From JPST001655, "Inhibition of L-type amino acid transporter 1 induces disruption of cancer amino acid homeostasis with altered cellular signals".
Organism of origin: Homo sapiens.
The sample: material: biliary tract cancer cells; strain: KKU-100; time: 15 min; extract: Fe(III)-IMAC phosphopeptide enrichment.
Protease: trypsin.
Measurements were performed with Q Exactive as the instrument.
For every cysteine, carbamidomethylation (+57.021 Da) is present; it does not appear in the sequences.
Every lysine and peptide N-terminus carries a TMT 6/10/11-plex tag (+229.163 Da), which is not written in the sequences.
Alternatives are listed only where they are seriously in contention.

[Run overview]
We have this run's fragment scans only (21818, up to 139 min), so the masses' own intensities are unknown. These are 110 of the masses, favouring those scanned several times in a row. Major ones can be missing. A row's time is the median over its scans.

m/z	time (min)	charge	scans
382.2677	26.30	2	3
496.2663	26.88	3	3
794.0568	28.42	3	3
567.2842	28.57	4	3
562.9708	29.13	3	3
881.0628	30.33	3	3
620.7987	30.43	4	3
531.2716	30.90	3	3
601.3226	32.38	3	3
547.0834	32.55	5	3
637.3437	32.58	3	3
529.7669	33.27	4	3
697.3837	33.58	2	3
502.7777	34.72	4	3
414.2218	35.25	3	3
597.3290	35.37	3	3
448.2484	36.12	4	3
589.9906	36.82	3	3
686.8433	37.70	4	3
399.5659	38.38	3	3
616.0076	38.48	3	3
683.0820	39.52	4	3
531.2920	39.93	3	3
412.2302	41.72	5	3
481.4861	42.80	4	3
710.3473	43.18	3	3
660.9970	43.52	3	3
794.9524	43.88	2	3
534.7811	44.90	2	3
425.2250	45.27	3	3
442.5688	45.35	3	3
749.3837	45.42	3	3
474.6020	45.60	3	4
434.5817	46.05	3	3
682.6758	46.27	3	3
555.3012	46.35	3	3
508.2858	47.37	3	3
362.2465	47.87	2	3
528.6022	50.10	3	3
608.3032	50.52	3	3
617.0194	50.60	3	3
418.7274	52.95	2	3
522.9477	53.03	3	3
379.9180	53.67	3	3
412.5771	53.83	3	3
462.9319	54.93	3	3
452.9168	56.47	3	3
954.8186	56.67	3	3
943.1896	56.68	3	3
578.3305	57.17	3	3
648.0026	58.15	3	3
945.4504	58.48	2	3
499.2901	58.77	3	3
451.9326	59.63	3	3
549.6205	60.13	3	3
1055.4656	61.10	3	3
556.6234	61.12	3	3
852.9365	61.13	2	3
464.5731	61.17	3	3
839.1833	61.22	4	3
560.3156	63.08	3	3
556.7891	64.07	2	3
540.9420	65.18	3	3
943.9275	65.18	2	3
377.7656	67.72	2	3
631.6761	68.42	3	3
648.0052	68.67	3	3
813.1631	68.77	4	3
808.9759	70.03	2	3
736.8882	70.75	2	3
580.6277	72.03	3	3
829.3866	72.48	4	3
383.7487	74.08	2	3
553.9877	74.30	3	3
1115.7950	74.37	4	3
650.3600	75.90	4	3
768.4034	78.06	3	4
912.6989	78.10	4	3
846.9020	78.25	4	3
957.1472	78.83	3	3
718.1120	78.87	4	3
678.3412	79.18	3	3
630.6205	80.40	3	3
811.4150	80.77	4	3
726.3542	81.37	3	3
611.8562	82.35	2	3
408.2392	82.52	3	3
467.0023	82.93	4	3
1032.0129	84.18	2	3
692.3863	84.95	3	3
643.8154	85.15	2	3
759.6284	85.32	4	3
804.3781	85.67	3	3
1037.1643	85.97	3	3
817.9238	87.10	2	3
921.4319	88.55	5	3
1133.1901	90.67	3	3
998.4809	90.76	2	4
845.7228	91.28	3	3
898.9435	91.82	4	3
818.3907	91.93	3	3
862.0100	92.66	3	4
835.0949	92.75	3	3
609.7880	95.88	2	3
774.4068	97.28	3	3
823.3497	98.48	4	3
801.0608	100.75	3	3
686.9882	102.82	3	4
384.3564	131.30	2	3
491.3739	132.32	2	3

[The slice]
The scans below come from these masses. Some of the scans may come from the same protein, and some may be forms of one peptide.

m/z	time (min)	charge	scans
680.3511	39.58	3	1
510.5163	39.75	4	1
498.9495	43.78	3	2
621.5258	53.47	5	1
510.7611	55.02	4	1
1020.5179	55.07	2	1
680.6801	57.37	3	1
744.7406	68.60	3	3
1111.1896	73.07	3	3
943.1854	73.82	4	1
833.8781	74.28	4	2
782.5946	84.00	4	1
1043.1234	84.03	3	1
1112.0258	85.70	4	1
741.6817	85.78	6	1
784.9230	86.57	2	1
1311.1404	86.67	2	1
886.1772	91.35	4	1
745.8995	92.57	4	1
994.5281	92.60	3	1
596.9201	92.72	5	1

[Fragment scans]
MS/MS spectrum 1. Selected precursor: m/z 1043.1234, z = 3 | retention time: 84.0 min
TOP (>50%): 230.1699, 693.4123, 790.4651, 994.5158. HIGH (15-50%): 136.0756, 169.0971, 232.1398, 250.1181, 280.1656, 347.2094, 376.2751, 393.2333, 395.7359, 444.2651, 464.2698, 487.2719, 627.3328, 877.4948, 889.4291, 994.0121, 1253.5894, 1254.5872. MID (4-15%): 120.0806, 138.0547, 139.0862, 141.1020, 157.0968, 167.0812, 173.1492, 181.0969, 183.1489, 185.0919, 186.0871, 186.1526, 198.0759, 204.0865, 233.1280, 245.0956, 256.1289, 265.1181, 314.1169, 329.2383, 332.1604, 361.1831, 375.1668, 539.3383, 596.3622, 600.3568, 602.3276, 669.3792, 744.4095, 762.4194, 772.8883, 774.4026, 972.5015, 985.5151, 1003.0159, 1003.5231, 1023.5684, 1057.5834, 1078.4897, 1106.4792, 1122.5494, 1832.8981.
Annotation:
- 376.2751: y1 +K
- 539.3383: y2 +Y
- 596.3622: y3 +G
- 693.4123: y4 +P
- 347.2094: y4(2+)
- 790.4651: y5 +P
- 395.7359: y5(2+)
- 877.4948: y6 +S
- 393.2333: b1 +Y
- 464.2698: b2 +A
- 627.3328: b3 +Y
- 774.4026: b4 +F
- 889.4291: b5 +N(+0.98)
- 1106.4792: b7 +GC
- 1057.5834: y8-CH4SO
- 1078.4897: a7
- 120.0806: Imm-F
- 136.0756: Imm-Y
- 230.1699: cleaved tag
Shortlist:
* YAYFN(+0.98)GCS(+79.97)S(+79.97)PTAPLSPM(+15.99)SPPGYK	90%
From: Gap junction alpha-1 protein (GJA1, P17302)

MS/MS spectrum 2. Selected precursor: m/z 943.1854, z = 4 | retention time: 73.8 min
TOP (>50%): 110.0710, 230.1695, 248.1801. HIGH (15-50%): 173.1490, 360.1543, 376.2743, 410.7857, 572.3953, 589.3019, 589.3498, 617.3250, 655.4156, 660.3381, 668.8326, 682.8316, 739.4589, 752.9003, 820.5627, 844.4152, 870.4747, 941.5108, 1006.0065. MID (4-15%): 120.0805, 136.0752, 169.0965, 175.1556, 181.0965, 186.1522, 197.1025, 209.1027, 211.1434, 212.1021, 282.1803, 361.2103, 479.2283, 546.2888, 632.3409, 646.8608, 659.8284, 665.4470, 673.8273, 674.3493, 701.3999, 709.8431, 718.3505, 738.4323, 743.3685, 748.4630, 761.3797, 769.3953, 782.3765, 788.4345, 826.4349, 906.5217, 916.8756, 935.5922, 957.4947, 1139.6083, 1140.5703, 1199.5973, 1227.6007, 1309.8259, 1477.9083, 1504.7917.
Annotation:
- 376.2743: y1 +K
- 820.5627: y3 +SK
- 410.7857: y3(2+)
- 935.5922: y4 +N(+0.98)
- 589.3498: y6(2+) +NQ
- 646.8608: y7(2+) +D
- 1504.7917: y9 +PD
- 752.9003: y9(2+)
- 826.4349: y10(2+) +F
- 1006.0065: y13(2+) +PFD
- 361.2103: b1 +M
- 546.2888: b3 +GQ
- 617.3250: b4 +A
- 674.3493: b5 +G
- 761.3797: b6 +S
- 743.3685: b6-H2O
- 844.4152: b7-H2O
- 360.1543: int. PFD
- 110.0710: Imm-H
- 120.0805: Imm-F
- 230.1695: cleaved tag
Shortlist:
* MGQAGSTIS(+79.97)NS(+79.97)HAQPFDFPDDNQN(+0.98)SKK	90%
From: Gap junction alpha-1 protein (GJA1, P17302)

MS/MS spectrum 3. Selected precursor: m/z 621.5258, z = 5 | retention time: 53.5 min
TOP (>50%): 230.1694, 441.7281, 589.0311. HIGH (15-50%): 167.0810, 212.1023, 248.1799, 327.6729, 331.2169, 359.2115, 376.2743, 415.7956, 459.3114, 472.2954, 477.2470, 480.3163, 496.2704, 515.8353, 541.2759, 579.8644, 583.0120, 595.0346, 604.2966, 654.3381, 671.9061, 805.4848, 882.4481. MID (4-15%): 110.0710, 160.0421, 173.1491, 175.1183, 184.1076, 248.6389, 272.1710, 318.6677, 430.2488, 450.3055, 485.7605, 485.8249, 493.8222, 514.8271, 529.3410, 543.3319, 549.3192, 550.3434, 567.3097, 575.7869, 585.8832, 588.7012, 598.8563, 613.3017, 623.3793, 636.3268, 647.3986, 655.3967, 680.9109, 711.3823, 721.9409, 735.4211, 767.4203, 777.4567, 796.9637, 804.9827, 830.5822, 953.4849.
Annotation:
- 376.2743: y1 +K
- 830.5822: y3 +PK
- 415.7956: y3(2+)
- 359.2115: b1 +E
- 496.2704: b2 +H
- 248.6389: b2(2+)
- 567.3097: b3 +A
- 654.3381: b4 +S
- 327.6729: b4(2+)
- 767.4203: b5 +I
- 882.4481: b6 +D
- 441.7281: b6(2+)
- 953.4849: b7 +A
- 477.2470: b7(2+)
- 541.2759: b8(2+) +Q
- 613.3017: b10(2+) +SG
- 450.3055: y4-H3PO4(2+)
- 485.8249: y5-H3PO4(2+)
- 529.3410: y6-H3PO4(2+)
- 579.8644: y7-H3PO4(2+)
- 623.3793: y8-H3PO4(2+)
- 671.9061: y9-H3PO4(2+)
- 777.4567: y11-H3PO4(2+)
- 636.3268: b4-H2O
- 318.6677: b4-H2O(2+)
- 575.7869: b9-H2O(2+)
- 604.2966: b10-H2O(2+)
- 331.2169: a1
- 184.1076: int. PN-CO
- 212.1023: int. PN
- 110.0710: Imm-H
- 230.1694: cleaved tag
Shortlist:
* EHASIDAQSGAGVPNPSTSAS(+79.97)PKK	90%
* EHASIDAQSGAGVPNPSTS(+79.97)ASPKK	5%
From: NAD-dependent protein deacetylase sirtuin-2 (SIRT2, Q8IXJ6)

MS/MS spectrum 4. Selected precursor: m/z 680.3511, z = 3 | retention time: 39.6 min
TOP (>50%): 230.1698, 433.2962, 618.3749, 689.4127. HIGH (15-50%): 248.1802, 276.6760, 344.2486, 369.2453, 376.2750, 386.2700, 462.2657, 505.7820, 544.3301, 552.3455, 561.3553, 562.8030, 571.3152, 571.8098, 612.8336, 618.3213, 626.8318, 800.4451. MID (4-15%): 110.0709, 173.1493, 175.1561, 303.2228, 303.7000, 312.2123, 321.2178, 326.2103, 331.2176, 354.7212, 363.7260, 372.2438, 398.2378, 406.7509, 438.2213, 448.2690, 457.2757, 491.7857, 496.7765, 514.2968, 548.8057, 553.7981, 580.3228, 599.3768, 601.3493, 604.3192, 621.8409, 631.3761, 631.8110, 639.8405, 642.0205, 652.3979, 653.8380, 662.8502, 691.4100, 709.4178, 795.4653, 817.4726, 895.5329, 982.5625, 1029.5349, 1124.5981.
Annotation:
- 376.2750: y1 +K
- 433.2962: y2 +G
- 561.3553: y3 +Q
- 618.3749: y4 +G
- 689.4127: y5 +A
- 817.4726: y6 +Q
- 386.2700: b1 +R
- 544.3301: y3-NH3
- 601.3493: y4-NH3
- 800.4451: y6-NH3
- 552.3455: b3-H3PO4
- 276.6760: b3-H3PO4(2+)
- 326.2103: b4-H3PO4(2+)
- 354.7212: b5-H3PO4(2+)
- 795.4653: b6-H3PO4
- 398.2378: b6-H3PO4(2+)
- 438.2213: b6-H2O(2+)
- 462.2657: b7-H3PO4(2+)
- 505.7820: b8-H3PO4(2+)
- 1124.5981: b9-H3PO4
- 562.8030: b9-H3PO4(2+)
- 626.8318: b10-H3PO4(2+)
- 230.1698: cleaved tag
Shortlist:
* RPS(+79.97)VGSQSNQAGQGK	70%
* RPSVGS(+79.97)QSNQAGQGK	25%
From: Histone lysine demethylase PHF8 (PHF8, Q9UPP1)

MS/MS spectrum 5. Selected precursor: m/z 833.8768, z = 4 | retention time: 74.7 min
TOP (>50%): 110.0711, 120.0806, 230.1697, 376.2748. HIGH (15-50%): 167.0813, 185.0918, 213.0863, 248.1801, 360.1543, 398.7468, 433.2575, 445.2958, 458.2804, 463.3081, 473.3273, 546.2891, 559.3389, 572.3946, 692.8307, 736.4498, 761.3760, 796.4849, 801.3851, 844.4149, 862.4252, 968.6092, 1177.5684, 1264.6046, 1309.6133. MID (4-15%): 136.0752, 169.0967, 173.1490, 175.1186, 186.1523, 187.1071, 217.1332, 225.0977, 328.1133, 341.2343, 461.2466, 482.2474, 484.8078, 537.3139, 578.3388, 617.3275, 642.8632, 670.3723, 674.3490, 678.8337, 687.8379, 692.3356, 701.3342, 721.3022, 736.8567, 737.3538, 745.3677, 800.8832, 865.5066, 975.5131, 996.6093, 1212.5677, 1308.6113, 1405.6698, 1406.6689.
Annotation:
- 376.2748: y1 +K
- 463.3081: y2 +S
- 546.2891: b3 +MGQ
- 617.3275: b4 +A
- 674.3490: b5 +G
- 761.3760: b6 +S
- 862.4252: b7 +T
- 975.5131: b8 +I
- 1177.5684: b10 +SN(+0.98)
- 445.2958: y2-H2O
- 559.3389: y3-H2O
- 1309.6133: y22-H3PO4(2+)
- 844.4149: b7-H2O
- 692.3356: b12-H3PO4(2+)
- 328.1133: int. PDD
- 360.1543: int. PFD
- 110.0711: Imm-H
- 120.0806: Imm-F
- 230.1697: cleaved tag
Shortlist:
* MGQAGSTISN(+0.98)S(+79.97)HAQPFDFPDDNQNSK	35%
* MGQAGSTISNS(+79.97)HAQPFDFPDDNQN(+0.98)SK	30%
* MGQAGSTISNSHAQPFDFPDDNQNS(+79.97)K at M+1	20%
From: Gap junction alpha-1 protein (GJA1, P17302)

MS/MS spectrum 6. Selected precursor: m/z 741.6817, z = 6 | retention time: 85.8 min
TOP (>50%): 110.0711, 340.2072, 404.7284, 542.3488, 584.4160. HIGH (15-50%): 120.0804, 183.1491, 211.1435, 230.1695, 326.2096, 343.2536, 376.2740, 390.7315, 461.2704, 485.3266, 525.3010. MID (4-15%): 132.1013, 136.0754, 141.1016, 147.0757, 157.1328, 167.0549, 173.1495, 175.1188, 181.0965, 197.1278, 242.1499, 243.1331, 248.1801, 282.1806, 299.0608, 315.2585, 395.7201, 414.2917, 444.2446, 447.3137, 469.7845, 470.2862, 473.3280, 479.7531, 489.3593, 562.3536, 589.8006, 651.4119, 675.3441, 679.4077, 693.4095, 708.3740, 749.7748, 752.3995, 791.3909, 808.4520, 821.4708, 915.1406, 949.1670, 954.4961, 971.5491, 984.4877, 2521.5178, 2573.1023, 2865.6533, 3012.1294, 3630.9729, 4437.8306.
Annotation:
- 132.1013: y1 +I
- 954.4961: y8
- 343.2536: b1 +L
- 414.2917: b2 +A
- 485.3266: b3 +A
- 542.3488: b4 +G
- 679.4077: b5 +H
- 340.2072: b5(2+)
- 808.4520: b6 +E
- 404.7284: b6(2+)
- 461.2704: b7(2+) +L
- 525.3010: b8(2+) +Q
- 971.5491: b16(2+)
- 243.1331: y2-H2O
- 395.7201: b6-H2O(2+)
- 315.2585: a1
- 651.4119: a5
- 183.1491: int. PL-CO
- 211.1435: int. PL
- 242.1499: int. LQ
- 282.1806: int. PLA
- 110.0711: Imm-H
- 230.1695: cleaved tag
Shortlist:
* LAAGHELQPLAIVDQRPSS(+79.97)RAS(+79.97)S(+79.97)RAS(+79.97)SRPRPDDLEI	5%
* LAAGHELQPLAIVDQRPSS(+79.97)RAS(+79.97)S(+79.97)RASS(+79.97)RPRPDDLEI	5%
* LAAGHELQPLAIVDQRPSS(+79.97)RASS(+79.97)RAS(+79.97)S(+79.97)RPRPDDLEI	5%
* LAAGHELQPLAIVDQRPSS(+79.97)RAS(+79.97)SRAS(+79.97)S(+79.97)RPRPDDLEI	5%
From: Gap junction alpha-1 protein (GJA1, P17302), if the peptide is right

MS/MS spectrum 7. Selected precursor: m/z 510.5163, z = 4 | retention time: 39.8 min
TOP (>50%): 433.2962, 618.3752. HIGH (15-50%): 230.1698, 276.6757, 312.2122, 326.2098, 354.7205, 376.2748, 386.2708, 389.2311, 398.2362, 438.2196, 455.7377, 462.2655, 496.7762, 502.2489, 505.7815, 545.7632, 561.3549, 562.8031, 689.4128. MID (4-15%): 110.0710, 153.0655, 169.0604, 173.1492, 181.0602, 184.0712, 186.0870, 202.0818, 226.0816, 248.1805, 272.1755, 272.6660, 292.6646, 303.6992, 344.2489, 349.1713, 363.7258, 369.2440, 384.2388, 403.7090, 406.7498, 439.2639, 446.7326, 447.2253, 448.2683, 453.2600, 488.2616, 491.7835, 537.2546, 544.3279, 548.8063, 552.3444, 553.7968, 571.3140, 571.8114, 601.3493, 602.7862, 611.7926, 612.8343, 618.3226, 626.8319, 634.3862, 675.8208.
Annotation:
- 376.2748: y1 +K
- 433.2962: y2 +G
- 561.3549: y3 +Q
- 618.3752: y4 +G
- 689.4128: y5 +A
- 386.2708: b1 +R
- 403.7090: b5(2+)
- 447.2253: b6(2+) +S
- 611.7926: b9(2+) +QSN
- 675.8208: b10(2+) +Q
- 544.3279: y3-NH3
- 272.6660: y3-NH3(2+)
- 601.3493: y4-NH3
- 552.3444: b3-H3PO4
- 276.6757: b3-H3PO4(2+)
- 326.2098: b4-H3PO4(2+)
- 354.7205: b5-H3PO4(2+)
- 398.2362: b6-H3PO4(2+)
- 438.2196: b6-H2O(2+)
- 462.2655: b7-H3PO4(2+)
- 502.2489: b7-H2O(2+)
- 505.7815: b8-H3PO4(2+)
- 545.7632: b8-H2O(2+)
- 562.8031: b9-H3PO4(2+)
- 602.7862: b9-H2O(2+)
- 626.8319: b10-H3PO4(2+)
- 184.0712: int. SN-H2O
- 186.0870: int. GQ
- 202.0818: int. SN
- 230.1698: cleaved tag
Shortlist:
* RPS(+79.97)VGSQSNQAGQGK	99%
From: Histone lysine demethylase PHF8 (PHF8, Q9UPP1)

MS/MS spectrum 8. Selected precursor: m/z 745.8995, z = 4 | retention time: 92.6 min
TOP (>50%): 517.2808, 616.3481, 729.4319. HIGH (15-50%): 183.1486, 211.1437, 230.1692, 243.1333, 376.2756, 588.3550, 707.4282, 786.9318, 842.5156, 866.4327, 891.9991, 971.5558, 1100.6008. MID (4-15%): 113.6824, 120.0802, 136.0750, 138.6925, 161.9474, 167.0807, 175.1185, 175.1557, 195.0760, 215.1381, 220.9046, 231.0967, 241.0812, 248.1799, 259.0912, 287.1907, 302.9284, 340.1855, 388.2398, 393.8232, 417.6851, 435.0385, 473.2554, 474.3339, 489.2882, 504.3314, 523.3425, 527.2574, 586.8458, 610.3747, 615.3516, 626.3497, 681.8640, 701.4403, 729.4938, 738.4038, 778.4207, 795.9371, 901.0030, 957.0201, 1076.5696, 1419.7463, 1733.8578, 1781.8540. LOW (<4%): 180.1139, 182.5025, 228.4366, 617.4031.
Annotation:
- 376.2756: y1 +K
- 523.3425: y2 +F
- 610.3747: y3 +S
- 707.4282: y4 +P
- 287.1907: b1 +G
- 388.2398: b2 +T
- 517.2808: b3 +E
- 616.3481: b4 +V
- 729.4319: b5 +L
- 842.5156: b6 +L
- 971.5558: b7 +E
- 1100.6008: b8 +E
- 681.8640: y10-H3PO4(2+)
- 738.4038: y11-H3PO4(2+)
- 786.9318: y12-H3PO4(2+)
- 891.9991: y14-H3PO4(2+)
- 489.2882: a3
- 588.3550: a4
- 701.4403: a5
- 183.1486: int. PL-CO
- 211.1437: int. PL
- 215.1381: int. LE-CO
- 231.0967: int. TE
- 241.0812: int. EE-H2O
- 243.1333: int. LE
- 259.0912: int. EE
- 340.1855: int. EPL
- 120.0802: Imm-F
- 230.1692: cleaved tag
Shortlist:
* GTEVLLEEPLPLETARES(+79.97)PSFK	85%
* GTEVLLEEPLPLET(+79.97)ARESPSFK	15%
From: Zinc finger protein 263 (ZNF263, O14978)

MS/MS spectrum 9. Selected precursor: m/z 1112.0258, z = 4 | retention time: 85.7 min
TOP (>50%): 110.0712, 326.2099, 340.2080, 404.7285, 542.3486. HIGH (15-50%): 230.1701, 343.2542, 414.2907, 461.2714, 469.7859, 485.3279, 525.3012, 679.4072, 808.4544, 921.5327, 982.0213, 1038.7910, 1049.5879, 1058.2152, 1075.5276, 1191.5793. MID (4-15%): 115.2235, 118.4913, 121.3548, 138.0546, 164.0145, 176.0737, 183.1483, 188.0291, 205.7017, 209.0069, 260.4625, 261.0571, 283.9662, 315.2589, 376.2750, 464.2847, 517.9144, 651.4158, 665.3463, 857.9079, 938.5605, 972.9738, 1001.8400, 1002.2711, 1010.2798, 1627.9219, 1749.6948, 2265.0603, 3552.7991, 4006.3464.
Annotation: nothing assigned
Shortlist: unknown

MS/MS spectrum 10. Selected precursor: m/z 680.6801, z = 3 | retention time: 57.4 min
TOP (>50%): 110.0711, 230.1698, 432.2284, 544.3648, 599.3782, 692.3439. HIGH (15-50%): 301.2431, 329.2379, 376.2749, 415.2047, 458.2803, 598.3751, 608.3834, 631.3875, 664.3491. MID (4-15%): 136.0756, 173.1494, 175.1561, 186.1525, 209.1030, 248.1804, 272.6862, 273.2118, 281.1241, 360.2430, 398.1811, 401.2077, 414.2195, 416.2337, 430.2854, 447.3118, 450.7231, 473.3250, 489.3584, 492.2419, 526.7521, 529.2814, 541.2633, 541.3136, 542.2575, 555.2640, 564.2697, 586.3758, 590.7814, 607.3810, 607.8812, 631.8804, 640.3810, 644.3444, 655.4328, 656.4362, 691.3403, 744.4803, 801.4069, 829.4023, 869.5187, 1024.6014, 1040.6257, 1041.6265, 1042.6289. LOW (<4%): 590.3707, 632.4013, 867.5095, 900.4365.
Annotation:
- 376.2749: y1 +K
- 447.3118: y2 +A
- 544.3648: y3 +P
- 272.6862: y3(2+)
- 744.4803: y5 +LS
- 432.2284: b2 +SD
- 529.2814: b3 +P
- 692.3439: b4 +Y
- 829.4023: b5 +H
- 415.2047: b5(2+)
- 900.4365: b6 +A
- 450.7231: b6(2+)
- 430.2854: y2-NH3
- 414.2195: b2-H2O
- 492.2419: b7-H3PO4(2+)
- 564.2697: b9-H3PO4(2+)
- 664.3491: a4
- 801.4069: a5
- 209.1030: int. HA
- 398.1811: int. PYH
- 110.0711: Imm-H
- 136.0756: Imm-Y
- 230.1698: cleaved tag
Shortlist:
* SDPYHAT(+79.97)SGALSPAK	90%
* SDPYHATS(+79.97)GALSPAK	5%
From: Gap junction alpha-1 protein (GJA1, P17302)

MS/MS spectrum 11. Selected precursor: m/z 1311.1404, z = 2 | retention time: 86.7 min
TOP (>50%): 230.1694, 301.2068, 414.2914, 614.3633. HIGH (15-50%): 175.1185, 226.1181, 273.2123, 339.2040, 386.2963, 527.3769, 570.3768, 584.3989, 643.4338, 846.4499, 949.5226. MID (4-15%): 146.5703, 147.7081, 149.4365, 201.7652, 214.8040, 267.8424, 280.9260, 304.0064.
Annotation:
- 175.1185: y1 +R
- 614.3633: y5
- 301.2068: b1 +A
- 414.2914: b2 +I
- 527.3769: b3 +L
- 584.3989: b4 +G
- 949.5226: b7 +SYD
- 846.4499: y7-H3PO4
- 273.2123: a1
- 386.2963: a2
- 226.1181: int. PQ
- 339.2040: int. PQL
- 230.1694: cleaved tag
Shortlist:
* AILGSYDSELTPAEYS(+79.97)PQLTR at M+1	80%
From: Mitotic spindle assembly checkpoint protein MAD1 (MAD1L1, Q9Y6D9), if the peptide is right

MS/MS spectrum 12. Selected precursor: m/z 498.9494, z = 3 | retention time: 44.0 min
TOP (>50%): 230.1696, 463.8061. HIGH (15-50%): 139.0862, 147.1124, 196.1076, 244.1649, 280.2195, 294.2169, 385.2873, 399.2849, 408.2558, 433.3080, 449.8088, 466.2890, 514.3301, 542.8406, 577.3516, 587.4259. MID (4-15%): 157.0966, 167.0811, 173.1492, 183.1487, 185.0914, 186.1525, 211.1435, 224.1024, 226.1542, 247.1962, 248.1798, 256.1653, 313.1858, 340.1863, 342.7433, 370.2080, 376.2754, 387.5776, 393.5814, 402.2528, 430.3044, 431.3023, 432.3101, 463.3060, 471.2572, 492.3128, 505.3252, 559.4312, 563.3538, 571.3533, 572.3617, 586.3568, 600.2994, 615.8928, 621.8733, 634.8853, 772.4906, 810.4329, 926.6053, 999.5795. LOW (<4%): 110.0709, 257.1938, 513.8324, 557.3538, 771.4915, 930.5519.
Annotation: nothing assigned
Shortlist: unknown

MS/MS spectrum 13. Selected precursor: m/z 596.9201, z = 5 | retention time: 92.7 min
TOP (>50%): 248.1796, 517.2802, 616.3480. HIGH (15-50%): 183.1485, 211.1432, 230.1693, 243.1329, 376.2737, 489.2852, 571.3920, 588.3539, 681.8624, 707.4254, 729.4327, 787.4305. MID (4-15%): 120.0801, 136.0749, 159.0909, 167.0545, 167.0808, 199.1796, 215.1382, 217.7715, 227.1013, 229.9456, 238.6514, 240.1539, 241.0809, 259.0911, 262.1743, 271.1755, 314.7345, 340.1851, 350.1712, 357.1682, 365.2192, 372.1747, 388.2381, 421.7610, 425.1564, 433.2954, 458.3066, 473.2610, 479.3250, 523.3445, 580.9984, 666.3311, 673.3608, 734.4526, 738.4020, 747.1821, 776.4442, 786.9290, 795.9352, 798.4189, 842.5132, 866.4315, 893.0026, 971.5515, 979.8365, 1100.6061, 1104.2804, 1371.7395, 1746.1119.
Same neutral mass as scan 8, in a different charge state and at about the same time. Recurring here: that scan's b4, b5, b6, b7, b8, y1, y2 and y4.
Annotation:
- 376.2737: y1 +K
- 523.3445: y2 +F
- 262.1743: y2(2+)
- 707.4254: y4 +PS
- 666.3311: y9(2+)
- 388.2381: b2 +GT
- 517.2802: b3 +E
- 616.3480: b4 +V
- 729.4327: b5 +L
- 842.5132: b6 +L
- 971.5515: b7 +E
- 1100.6061: b8 +E
- 776.4442: y5-H3PO4
- 681.8624: y10-H3PO4(2+)
- 738.4020: y11-H3PO4(2+)
- 786.9290: y12-H3PO4(2+)
- 489.2852: a3
- 588.3539: a4
- 183.1485: int. PL-CO
- 211.1432: int. PL
- 215.1382: int. LE-CO
- 227.1013: int. EP
- 241.0809: int. EE-H2O
- 243.1329: int. LE
- 259.0911: int. EE
- 340.1851: int. EPL
- 372.1747: int. LEE
- 120.0801: Imm-F
- 230.1693: cleaved tag
- 787.4305: y12-H3PO4(2+) 13C
Shortlist:
* GTEVLLEEPLPLETARES(+79.97)PSFK	90%
* GTEVLLEEPLPLET(+79.97)ARESPSFK	5%
From: Zinc finger protein 263 (ZNF263, O14978)

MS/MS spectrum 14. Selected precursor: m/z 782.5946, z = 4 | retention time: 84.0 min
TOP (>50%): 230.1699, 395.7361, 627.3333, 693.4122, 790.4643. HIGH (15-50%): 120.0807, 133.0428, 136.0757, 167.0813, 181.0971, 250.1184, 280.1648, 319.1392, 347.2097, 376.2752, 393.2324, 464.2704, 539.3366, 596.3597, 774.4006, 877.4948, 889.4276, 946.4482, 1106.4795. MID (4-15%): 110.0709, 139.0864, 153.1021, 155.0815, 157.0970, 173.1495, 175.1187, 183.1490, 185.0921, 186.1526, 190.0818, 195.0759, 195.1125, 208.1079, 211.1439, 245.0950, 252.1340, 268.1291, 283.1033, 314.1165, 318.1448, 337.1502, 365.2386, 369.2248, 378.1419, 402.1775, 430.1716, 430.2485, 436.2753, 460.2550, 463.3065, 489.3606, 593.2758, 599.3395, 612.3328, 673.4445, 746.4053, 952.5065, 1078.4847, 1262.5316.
Same neutral mass as scan 1, at another charge and at about the same time. The peaks in common include that scan's y1, y2, y3, y4, y4(2+), y5, y5(2+) and y6.
Annotation:
- 376.2752: y1 +K
- 539.3366: y2 +Y
- 596.3597: y3 +G
- 693.4122: y4 +P
- 347.2097: y4(2+)
- 790.4643: y5 +P
- 395.7361: y5(2+)
- 877.4948: y6 +S
- 393.2324: b1 +Y
- 464.2704: b2 +A
- 627.3333: b3 +Y
- 774.4006: b4 +F
- 889.4276: b5 +N(+0.98)
- 946.4482: b6 +G
- 1106.4795: b7 +C
- 430.2485: y6-H2O(2+)
- 365.2386: a1
- 436.2753: a2
- 599.3395: a3
- 746.4053: a4
- 1078.4847: a7
- 155.0815: int. PG
- 157.0970: int. SP-CO
- 167.0813: int. SP-H2O
- 183.1490: int. PL-CO
- 185.0921: int. SP
- 195.1125: int. PP
- 211.1439: int. PL
- 245.0950: int. PM(+15.99)
- 252.1340: int. PPG
- 318.1448: int. PGY
- 120.0807: Imm-F
- 133.0428: Imm-C(cam)
- 136.0757: Imm-Y
- 230.1699: cleaved tag
Shortlist:
* YAYFN(+0.98)GCS(+79.97)S(+79.97)PTAPLSPM(+15.99)SPPGYK	90%
From: Gap junction alpha-1 protein (GJA1, P17302)

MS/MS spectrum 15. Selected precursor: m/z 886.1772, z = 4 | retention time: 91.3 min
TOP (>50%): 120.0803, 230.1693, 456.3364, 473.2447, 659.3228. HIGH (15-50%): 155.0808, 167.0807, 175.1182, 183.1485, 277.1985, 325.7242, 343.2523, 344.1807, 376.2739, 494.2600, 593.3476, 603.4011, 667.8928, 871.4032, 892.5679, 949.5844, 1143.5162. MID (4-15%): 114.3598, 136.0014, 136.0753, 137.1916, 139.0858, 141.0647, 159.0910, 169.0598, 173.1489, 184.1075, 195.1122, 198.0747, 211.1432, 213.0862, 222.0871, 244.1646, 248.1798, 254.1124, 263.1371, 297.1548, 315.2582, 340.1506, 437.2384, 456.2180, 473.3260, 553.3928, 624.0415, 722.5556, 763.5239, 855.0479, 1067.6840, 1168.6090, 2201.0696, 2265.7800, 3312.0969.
Annotation:
- 175.1182: y1 +R
- 473.2447: y5
- 659.3228: y6 +W
- 871.4032: y8 +PD
- 1143.5162: y11 +GSQ
- 343.2523: b1 +I
- 456.3364: b2 +L
- 553.3928: b3 +P
- 763.5239: b5 +PL
- 892.5679: b6 +E
- 949.5844: b7 +G
- 456.2180: y5-NH3
- 315.2582: a1
- 155.0808: int. GP
- 183.1485: int. LP-CO
- 195.1122: int. PP
- 211.1432: int. LP
- 213.0862: int. PD
- 297.1548: int. PAQ
- 437.2384: int. PPLE
- 494.2600: int. PPLEG
- 159.0910: Imm-W
- 230.1693: cleaved tag
Shortlist:
* ILPPLEGPPAQAS(+79.97)PSSTM(+15.99)LGEGSQPDWPGGSR	60%
* ILPPLEGPPAQASPS(+79.97)STM(+15.99)LGEGSQPDWPGGSR	10%
* ILPPLEGPPAQASPSS(+79.97)TM(+15.99)LGEGSQPDWPGGSR	10%
* ILPPLEGPPAQASPSST(+79.97)M(+15.99)LGEGSQPDWPGGSR	5%
From: E3 ubiquitin-protein ligase Jade-2 (JADE2, Q9NQC1)

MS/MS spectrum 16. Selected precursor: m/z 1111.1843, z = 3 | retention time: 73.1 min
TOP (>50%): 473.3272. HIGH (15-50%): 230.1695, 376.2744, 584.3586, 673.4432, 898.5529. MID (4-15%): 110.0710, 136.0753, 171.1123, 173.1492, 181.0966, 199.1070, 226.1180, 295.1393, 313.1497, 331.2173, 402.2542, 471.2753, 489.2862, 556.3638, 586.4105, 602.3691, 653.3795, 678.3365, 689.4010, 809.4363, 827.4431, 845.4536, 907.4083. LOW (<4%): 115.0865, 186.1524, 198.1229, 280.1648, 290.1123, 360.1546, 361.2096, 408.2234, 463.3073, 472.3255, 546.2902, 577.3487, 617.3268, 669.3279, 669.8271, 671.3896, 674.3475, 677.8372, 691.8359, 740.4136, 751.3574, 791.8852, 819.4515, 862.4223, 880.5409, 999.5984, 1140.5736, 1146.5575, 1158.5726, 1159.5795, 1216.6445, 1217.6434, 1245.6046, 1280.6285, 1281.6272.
Annotation:
- 376.2744: y1 +K
- 463.3073: y2 +S
- 577.3487: y3 +N
- 819.4515: y5 +NQ
- 1146.5575: y8 +PDD
- 361.2096: b1 +M
- 546.2902: b3 +GQ
- 617.3268: b4 +A
- 674.3475: b5 +G
- 862.4223: b7 +ST
- 1158.5726: b10-H3PO4
- 1245.6046: b11-H3PO4
- 691.8359: b12-H3PO4(2+)
- 110.0710: Imm-H
- 230.1695: cleaved tag
- 1159.5795: b10-H3PO4 13C
Shortlist:
* MGQAGSTIS(+79.97)NSHAQPFDFPDDNQNSK	50%
* MGQAGSTISNS(+79.97)HAQPFDFPDDNQNSK	25%
* MGQAGS(+79.97)TISNSHAQPFDFPDDNQNSK	10%
* MGQAGST(+79.97)ISNSHAQPFDFPDDNQNSK	5%
From: Gap junction alpha-1 protein (GJA1, P17302)

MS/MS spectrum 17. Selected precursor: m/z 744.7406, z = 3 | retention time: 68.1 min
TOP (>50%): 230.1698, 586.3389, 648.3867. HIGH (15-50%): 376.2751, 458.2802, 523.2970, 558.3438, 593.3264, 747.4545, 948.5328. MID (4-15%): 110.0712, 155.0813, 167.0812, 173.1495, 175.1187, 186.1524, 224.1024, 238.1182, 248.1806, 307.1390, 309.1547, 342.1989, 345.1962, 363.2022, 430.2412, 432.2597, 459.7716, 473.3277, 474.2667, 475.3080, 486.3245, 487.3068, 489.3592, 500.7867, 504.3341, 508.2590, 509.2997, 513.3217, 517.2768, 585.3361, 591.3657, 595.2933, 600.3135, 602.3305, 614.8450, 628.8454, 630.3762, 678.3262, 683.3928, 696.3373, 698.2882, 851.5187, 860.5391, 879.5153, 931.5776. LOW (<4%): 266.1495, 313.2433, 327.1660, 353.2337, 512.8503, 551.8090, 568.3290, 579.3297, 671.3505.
Annotation: nothing assigned
Shortlist: unassigned

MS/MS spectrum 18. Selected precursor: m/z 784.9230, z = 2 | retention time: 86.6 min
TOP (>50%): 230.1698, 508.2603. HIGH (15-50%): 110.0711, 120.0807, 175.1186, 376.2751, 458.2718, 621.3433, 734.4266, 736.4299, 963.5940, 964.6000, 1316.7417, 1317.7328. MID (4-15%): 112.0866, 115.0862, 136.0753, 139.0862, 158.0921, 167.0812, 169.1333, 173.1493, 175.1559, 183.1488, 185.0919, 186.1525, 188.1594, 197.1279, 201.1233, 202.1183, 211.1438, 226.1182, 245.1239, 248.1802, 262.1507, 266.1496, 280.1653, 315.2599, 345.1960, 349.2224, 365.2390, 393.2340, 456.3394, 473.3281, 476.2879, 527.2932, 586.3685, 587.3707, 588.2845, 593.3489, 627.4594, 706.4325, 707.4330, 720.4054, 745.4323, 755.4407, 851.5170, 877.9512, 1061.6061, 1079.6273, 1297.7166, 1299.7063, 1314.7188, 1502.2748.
Annotation:
- 175.1186: y1 +R
- 262.1507: y2 +S
- 458.2718: y4 +PV
- 393.2340: b1 +Y
- 508.2603: b2 +D
- 621.3433: b3 +I
- 734.4266: b4 +L
- 158.0921: y1-NH3
- 245.1239: y2-NH3
- 527.2932: y5-H3PO4
- 963.5940: y9-H3PO4
- 365.2390: a1
- 593.3489: a3
- 706.4325: a4
- 112.0866: Imm-R-NH3
- 136.0753: Imm-Y
- 230.1698: cleaved tag
- 964.6000: y9-H3PO4 13C
Shortlist:
* YDILPLS(+79.97)PVSR	90%
From: CTD nuclear envelope phosphatase 1 (CTDNEP1, O95476)

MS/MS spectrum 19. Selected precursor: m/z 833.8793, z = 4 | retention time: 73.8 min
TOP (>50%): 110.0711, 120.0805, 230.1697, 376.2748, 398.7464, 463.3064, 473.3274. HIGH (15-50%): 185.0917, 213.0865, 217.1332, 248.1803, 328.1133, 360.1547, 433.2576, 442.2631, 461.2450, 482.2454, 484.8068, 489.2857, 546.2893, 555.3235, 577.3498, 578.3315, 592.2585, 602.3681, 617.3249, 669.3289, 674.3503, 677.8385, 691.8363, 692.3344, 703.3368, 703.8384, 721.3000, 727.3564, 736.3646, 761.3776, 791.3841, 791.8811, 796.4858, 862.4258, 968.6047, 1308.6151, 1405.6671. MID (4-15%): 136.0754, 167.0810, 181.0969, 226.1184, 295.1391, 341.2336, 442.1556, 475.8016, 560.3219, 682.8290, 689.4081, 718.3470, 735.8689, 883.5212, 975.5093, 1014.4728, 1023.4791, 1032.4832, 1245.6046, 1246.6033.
Annotation:
- 376.2748: y1 +K
- 463.3064: y2 +S
- 577.3498: y3 +N
- 546.2893: b3 +MGQ
- 617.3249: b4 +A
- 674.3503: b5 +G
- 761.3776: b6 +S
- 862.4258: b7 +T
- 975.5093: b8 +I
- 560.3219: y3-NH3
- 1032.4832: y7-NH3
- 1245.6046: b11-H3PO4
- 691.8363: b12-H3PO4(2+)
- 727.3564: b13-H3PO4(2+)
- 791.3841: b14-H3PO4(2+)
- 328.1133: int. PDD
- 360.1547: int. PFD
- 442.1556: int. PDDN
- 110.0711: Imm-H
- 120.0805: Imm-F
- 230.1697: cleaved tag
- 692.3344: b12-H3PO4(2+) 13C
- 791.8811: b14-H3PO4(2+) 13C
- 1246.6033: b11-H3PO4 13C
Shortlist:
* MGQAGSTISNS(+79.97)HAQPFDFPDDNQNSK at M+1	55%
* MGQAGSTIS(+79.97)NSHAQPFDFPDDNQNSK at M+1	35%
From: Gap junction alpha-1 protein (GJA1, P17302)

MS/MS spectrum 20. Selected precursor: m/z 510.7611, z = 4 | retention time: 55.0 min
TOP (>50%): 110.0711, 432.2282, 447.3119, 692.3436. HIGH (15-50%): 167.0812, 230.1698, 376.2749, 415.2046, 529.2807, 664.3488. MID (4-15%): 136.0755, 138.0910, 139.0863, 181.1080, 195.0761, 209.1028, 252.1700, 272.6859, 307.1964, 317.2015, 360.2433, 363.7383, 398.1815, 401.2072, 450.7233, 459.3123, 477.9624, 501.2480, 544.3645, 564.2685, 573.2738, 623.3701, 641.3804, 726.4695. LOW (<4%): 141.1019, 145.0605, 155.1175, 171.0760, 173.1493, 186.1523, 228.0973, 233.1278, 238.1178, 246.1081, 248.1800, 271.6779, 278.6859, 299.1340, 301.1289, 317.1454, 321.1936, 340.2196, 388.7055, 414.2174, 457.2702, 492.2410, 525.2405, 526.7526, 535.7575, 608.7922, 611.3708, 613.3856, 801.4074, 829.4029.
Same neutral mass as scan 10, at another charge, but 2 min earlier. A modification may sit on another residue here, which would move the fragments between the two sites. Recurring here: scan 10's b4, b5, b5(2+), b6(2+), y1, y2, y3 and y3(2+).
Annotation:
- 376.2749: y1 +K
- 447.3119: y2 +A
- 544.3645: y3 +P
- 272.6859: y3(2+)
- 317.2015: b1 +S
- 432.2282: b2 +D
- 529.2807: b3 +P
- 692.3436: b4 +Y
- 829.4029: b5 +H
- 415.2046: b5(2+)
- 450.7233: b6(2+) +A
- 501.2480: b7(2+) +T
- 573.2738: b9(2+) +SG
- 608.7922: b10(2+) +A
- 613.3856: y4-H3PO4
- 307.1964: y4-H3PO4(2+)
- 726.4695: y5-H3PO4
- 363.7383: y5-H3PO4(2+)
- 414.2174: b2-H2O
- 492.2410: b7-H2O(2+)
- 535.7575: b8-H2O(2+)
- 564.2685: b9-H2O(2+)
- 664.3488: a4
- 801.4074: a5
- 145.0605: int. SG
- 181.1080: int. HA-CO
- 209.1028: int. HA
- 228.0973: int. TSG-H2O
- 246.1081: int. TSG
- 301.1289: int. YH
- 317.1454: int. ATSG
- 398.1815: int. PYH
- 110.0711: Imm-H
- 136.0755: Imm-Y
- 230.1698: cleaved tag
Shortlist:
* SDPYHATSGALS(+79.97)PAK	99%
From: Gap junction alpha-1 protein (GJA1, P17302)

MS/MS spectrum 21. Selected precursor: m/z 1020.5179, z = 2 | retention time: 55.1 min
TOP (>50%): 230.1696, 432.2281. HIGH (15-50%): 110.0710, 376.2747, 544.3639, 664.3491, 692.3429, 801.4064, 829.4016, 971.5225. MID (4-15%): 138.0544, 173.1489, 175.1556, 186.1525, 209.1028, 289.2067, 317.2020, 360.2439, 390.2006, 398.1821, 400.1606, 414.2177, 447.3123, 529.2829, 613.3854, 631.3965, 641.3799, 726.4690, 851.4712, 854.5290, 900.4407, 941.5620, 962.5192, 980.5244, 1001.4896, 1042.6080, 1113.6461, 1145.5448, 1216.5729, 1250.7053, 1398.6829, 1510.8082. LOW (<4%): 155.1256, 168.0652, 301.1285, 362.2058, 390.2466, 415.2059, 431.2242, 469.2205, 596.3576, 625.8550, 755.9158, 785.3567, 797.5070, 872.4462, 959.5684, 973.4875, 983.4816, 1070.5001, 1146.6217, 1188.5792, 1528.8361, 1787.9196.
Same neutral mass as scan 10, at another charge, but 2 min earlier. A modification may sit on another residue here, which would move the fragments between the two sites. The peaks in common include scan 10's b2, b3, b4, b5, b6, y1, y2 and y3.
Annotation:
- 376.2747: y1 +K
- 447.3123: y2 +A
- 544.3639: y3 +P
- 317.2020: b1 +S
- 432.2281: b2 +D
- 529.2829: b3 +P
- 692.3429: b4 +Y
- 829.4016: b5 +H
- 900.4407: b6 +A
- 1001.4896: b7 +T
- 1145.5448: b9 +SG
- 1216.5729: b10 +A
- 613.3854: y4-H3PO4
- 726.4690: y5-H3PO4
- 797.5070: y6-H3PO4
- 854.5290: y7-H3PO4
- 941.5620: y8-H3PO4
- 1042.6080: y9-H3PO4
- 1113.6461: y10-H3PO4
- 1250.7053: y11-H3PO4
- 625.8550: y11-H3PO4(2+)
- 1510.8082: y13-H3PO4
- 755.9158: y13-H3PO4(2+)
- 414.2177: b2-H2O
- 983.4816: b7-H2O
- 1070.5001: b8-H2O
- 1398.6829: b12-H3PO4
- 289.2067: a1
- 664.3491: a4
- 801.4064: a5
- 872.4462: a6
- 973.4875: a7
- 1188.5792: a10
- 971.5225: precursor-H3PO4(2+)
- 209.1028: int. HA
- 301.1285: int. YH
- 398.1821: int. PYH
- 469.2205: int. PYHA
- 110.0710: Imm-H
- 230.1696: cleaved tag
Shortlist:
* SDPYHATSGALS(+79.97)PAK	99%
From: Gap junction alpha-1 protein (GJA1, P17302)

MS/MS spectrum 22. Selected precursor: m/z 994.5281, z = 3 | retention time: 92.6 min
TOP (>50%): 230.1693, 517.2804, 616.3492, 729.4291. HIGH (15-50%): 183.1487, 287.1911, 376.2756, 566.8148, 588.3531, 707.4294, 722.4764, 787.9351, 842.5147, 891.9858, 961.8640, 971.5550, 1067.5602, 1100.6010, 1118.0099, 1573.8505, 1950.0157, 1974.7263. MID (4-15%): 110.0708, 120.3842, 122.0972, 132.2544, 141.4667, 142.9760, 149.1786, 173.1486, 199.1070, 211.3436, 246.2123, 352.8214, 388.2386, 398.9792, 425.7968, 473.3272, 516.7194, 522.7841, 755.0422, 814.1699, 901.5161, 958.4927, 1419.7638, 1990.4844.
Annotation:
- 376.2756: y1 +K
- 707.4294: y4 +PSF
- 287.1911: b1 +G
- 388.2386: b2 +T
- 517.2804: b3 +E
- 616.3492: b4 +V
- 729.4291: b5 +L
- 842.5147: b6 +L
- 971.5550: b7 +E
- 1100.6010: b8 +E
- 566.8148: y8-H3PO4(2+)
- 588.3531: a4
- 230.1693: cleaved tag
Shortlist:
* GTEVLLEEPLPLETARES(+79.97)PSFK at M+1	90%
* GTEVLLEEPLPLET(+79.97)ARESPSFK at M+1	10%
From: Zinc finger protein 263 (ZNF263, O14978)

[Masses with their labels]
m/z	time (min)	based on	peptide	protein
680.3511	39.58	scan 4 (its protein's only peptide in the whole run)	RPS(+79.97)VGSQSNQAGQGK (site uncertain)	PHF8 (rests on one peptide)
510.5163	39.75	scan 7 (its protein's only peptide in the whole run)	RPS(+79.97)VGSQSNQAGQGK	PHF8 (rests on one peptide)
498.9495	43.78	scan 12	not assigned	-
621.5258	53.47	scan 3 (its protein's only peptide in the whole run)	EHASIDAQSGAGVPNPSTSAS(+79.97)PKK (site uncertain)	SIRT2 (rests on one peptide)
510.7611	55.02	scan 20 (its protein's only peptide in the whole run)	SDPYHATSGALS(+79.97)PAK	GJA1 (rests on one peptide)
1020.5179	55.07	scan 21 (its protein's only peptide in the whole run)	SDPYHATSGALS(+79.97)PAK	GJA1 (rests on one peptide)
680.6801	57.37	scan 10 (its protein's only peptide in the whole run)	SDPYHAT(+79.97)SGALSPAK (site uncertain)	GJA1 (rests on one peptide)
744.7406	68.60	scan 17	not assigned	-
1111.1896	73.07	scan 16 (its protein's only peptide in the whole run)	MGQAGSTIS(+79.97)NSHAQPFDFPDDNQNSK (site uncertain)	GJA1 (rests on one peptide)
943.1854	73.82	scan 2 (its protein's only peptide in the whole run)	MGQAGSTIS(+79.97)NS(+79.97)HAQPFDFPDDNQN(+0.98)SKK	GJA1 (rests on one peptide)
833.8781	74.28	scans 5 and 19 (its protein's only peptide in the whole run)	MGQAGSTISNS(+79.97)HAQPFDFPDDNQNSK at M+1 (site uncertain)	GJA1 (rests on one peptide)
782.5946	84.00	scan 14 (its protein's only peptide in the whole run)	YAYFN(+0.98)GCS(+79.97)S(+79.97)PTAPLSPM(+15.99)SPPGYK	GJA1 (rests on one peptide)
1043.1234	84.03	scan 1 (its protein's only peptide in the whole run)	YAYFN(+0.98)GCS(+79.97)S(+79.97)PTAPLSPM(+15.99)SPPGYK	GJA1 (rests on one peptide)
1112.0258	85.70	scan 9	not assigned	-
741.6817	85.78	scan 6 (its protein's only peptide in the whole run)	LAAGHELQPLAIVDQRPSS(+79.97)RAS(+79.97)S(+79.97)RAS(+79.97)SRPRPDDLEI (only a guess)	GJA1, if the peptide is right (rests on one peptide)
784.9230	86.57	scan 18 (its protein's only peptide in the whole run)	YDILPLS(+79.97)PVSR	CTDNEP1 (rests on one peptide)
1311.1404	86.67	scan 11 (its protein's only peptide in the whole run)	AILGSYDSELTPAEYS(+79.97)PQLTR at M+1 (uncertain)	MAD1L1, if the peptide is right (rests on one peptide)
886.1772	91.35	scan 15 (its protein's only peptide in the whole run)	ILPPLEGPPAQAS(+79.97)PSSTM(+15.99)LGEGSQPDWPGGSR (site uncertain)	JADE2 (rests on one peptide)
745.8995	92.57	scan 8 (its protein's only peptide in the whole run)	GTEVLLEEPLPLETARES(+79.97)PSFK (site uncertain)	ZNF263 (rests on one peptide)
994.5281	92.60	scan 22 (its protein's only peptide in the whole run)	GTEVLLEEPLPLETARES(+79.97)PSFK at M+1 (site uncertain)	ZNF263 (rests on one peptide)
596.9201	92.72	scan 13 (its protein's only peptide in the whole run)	GTEVLLEEPLPLETARES(+79.97)PSFK (site uncertain)	ZNF263 (rests on one peptide)

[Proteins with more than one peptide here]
- Scans 1, 2, 5, 10, 14, 16, 19, 20 and 21: 4 peptides of Gap junction alpha-1 protein (GJA1, P17302). These scans cover residues 244-258, 265-287 and 320-346 of its 382 residues. Scan 6 may belong here too.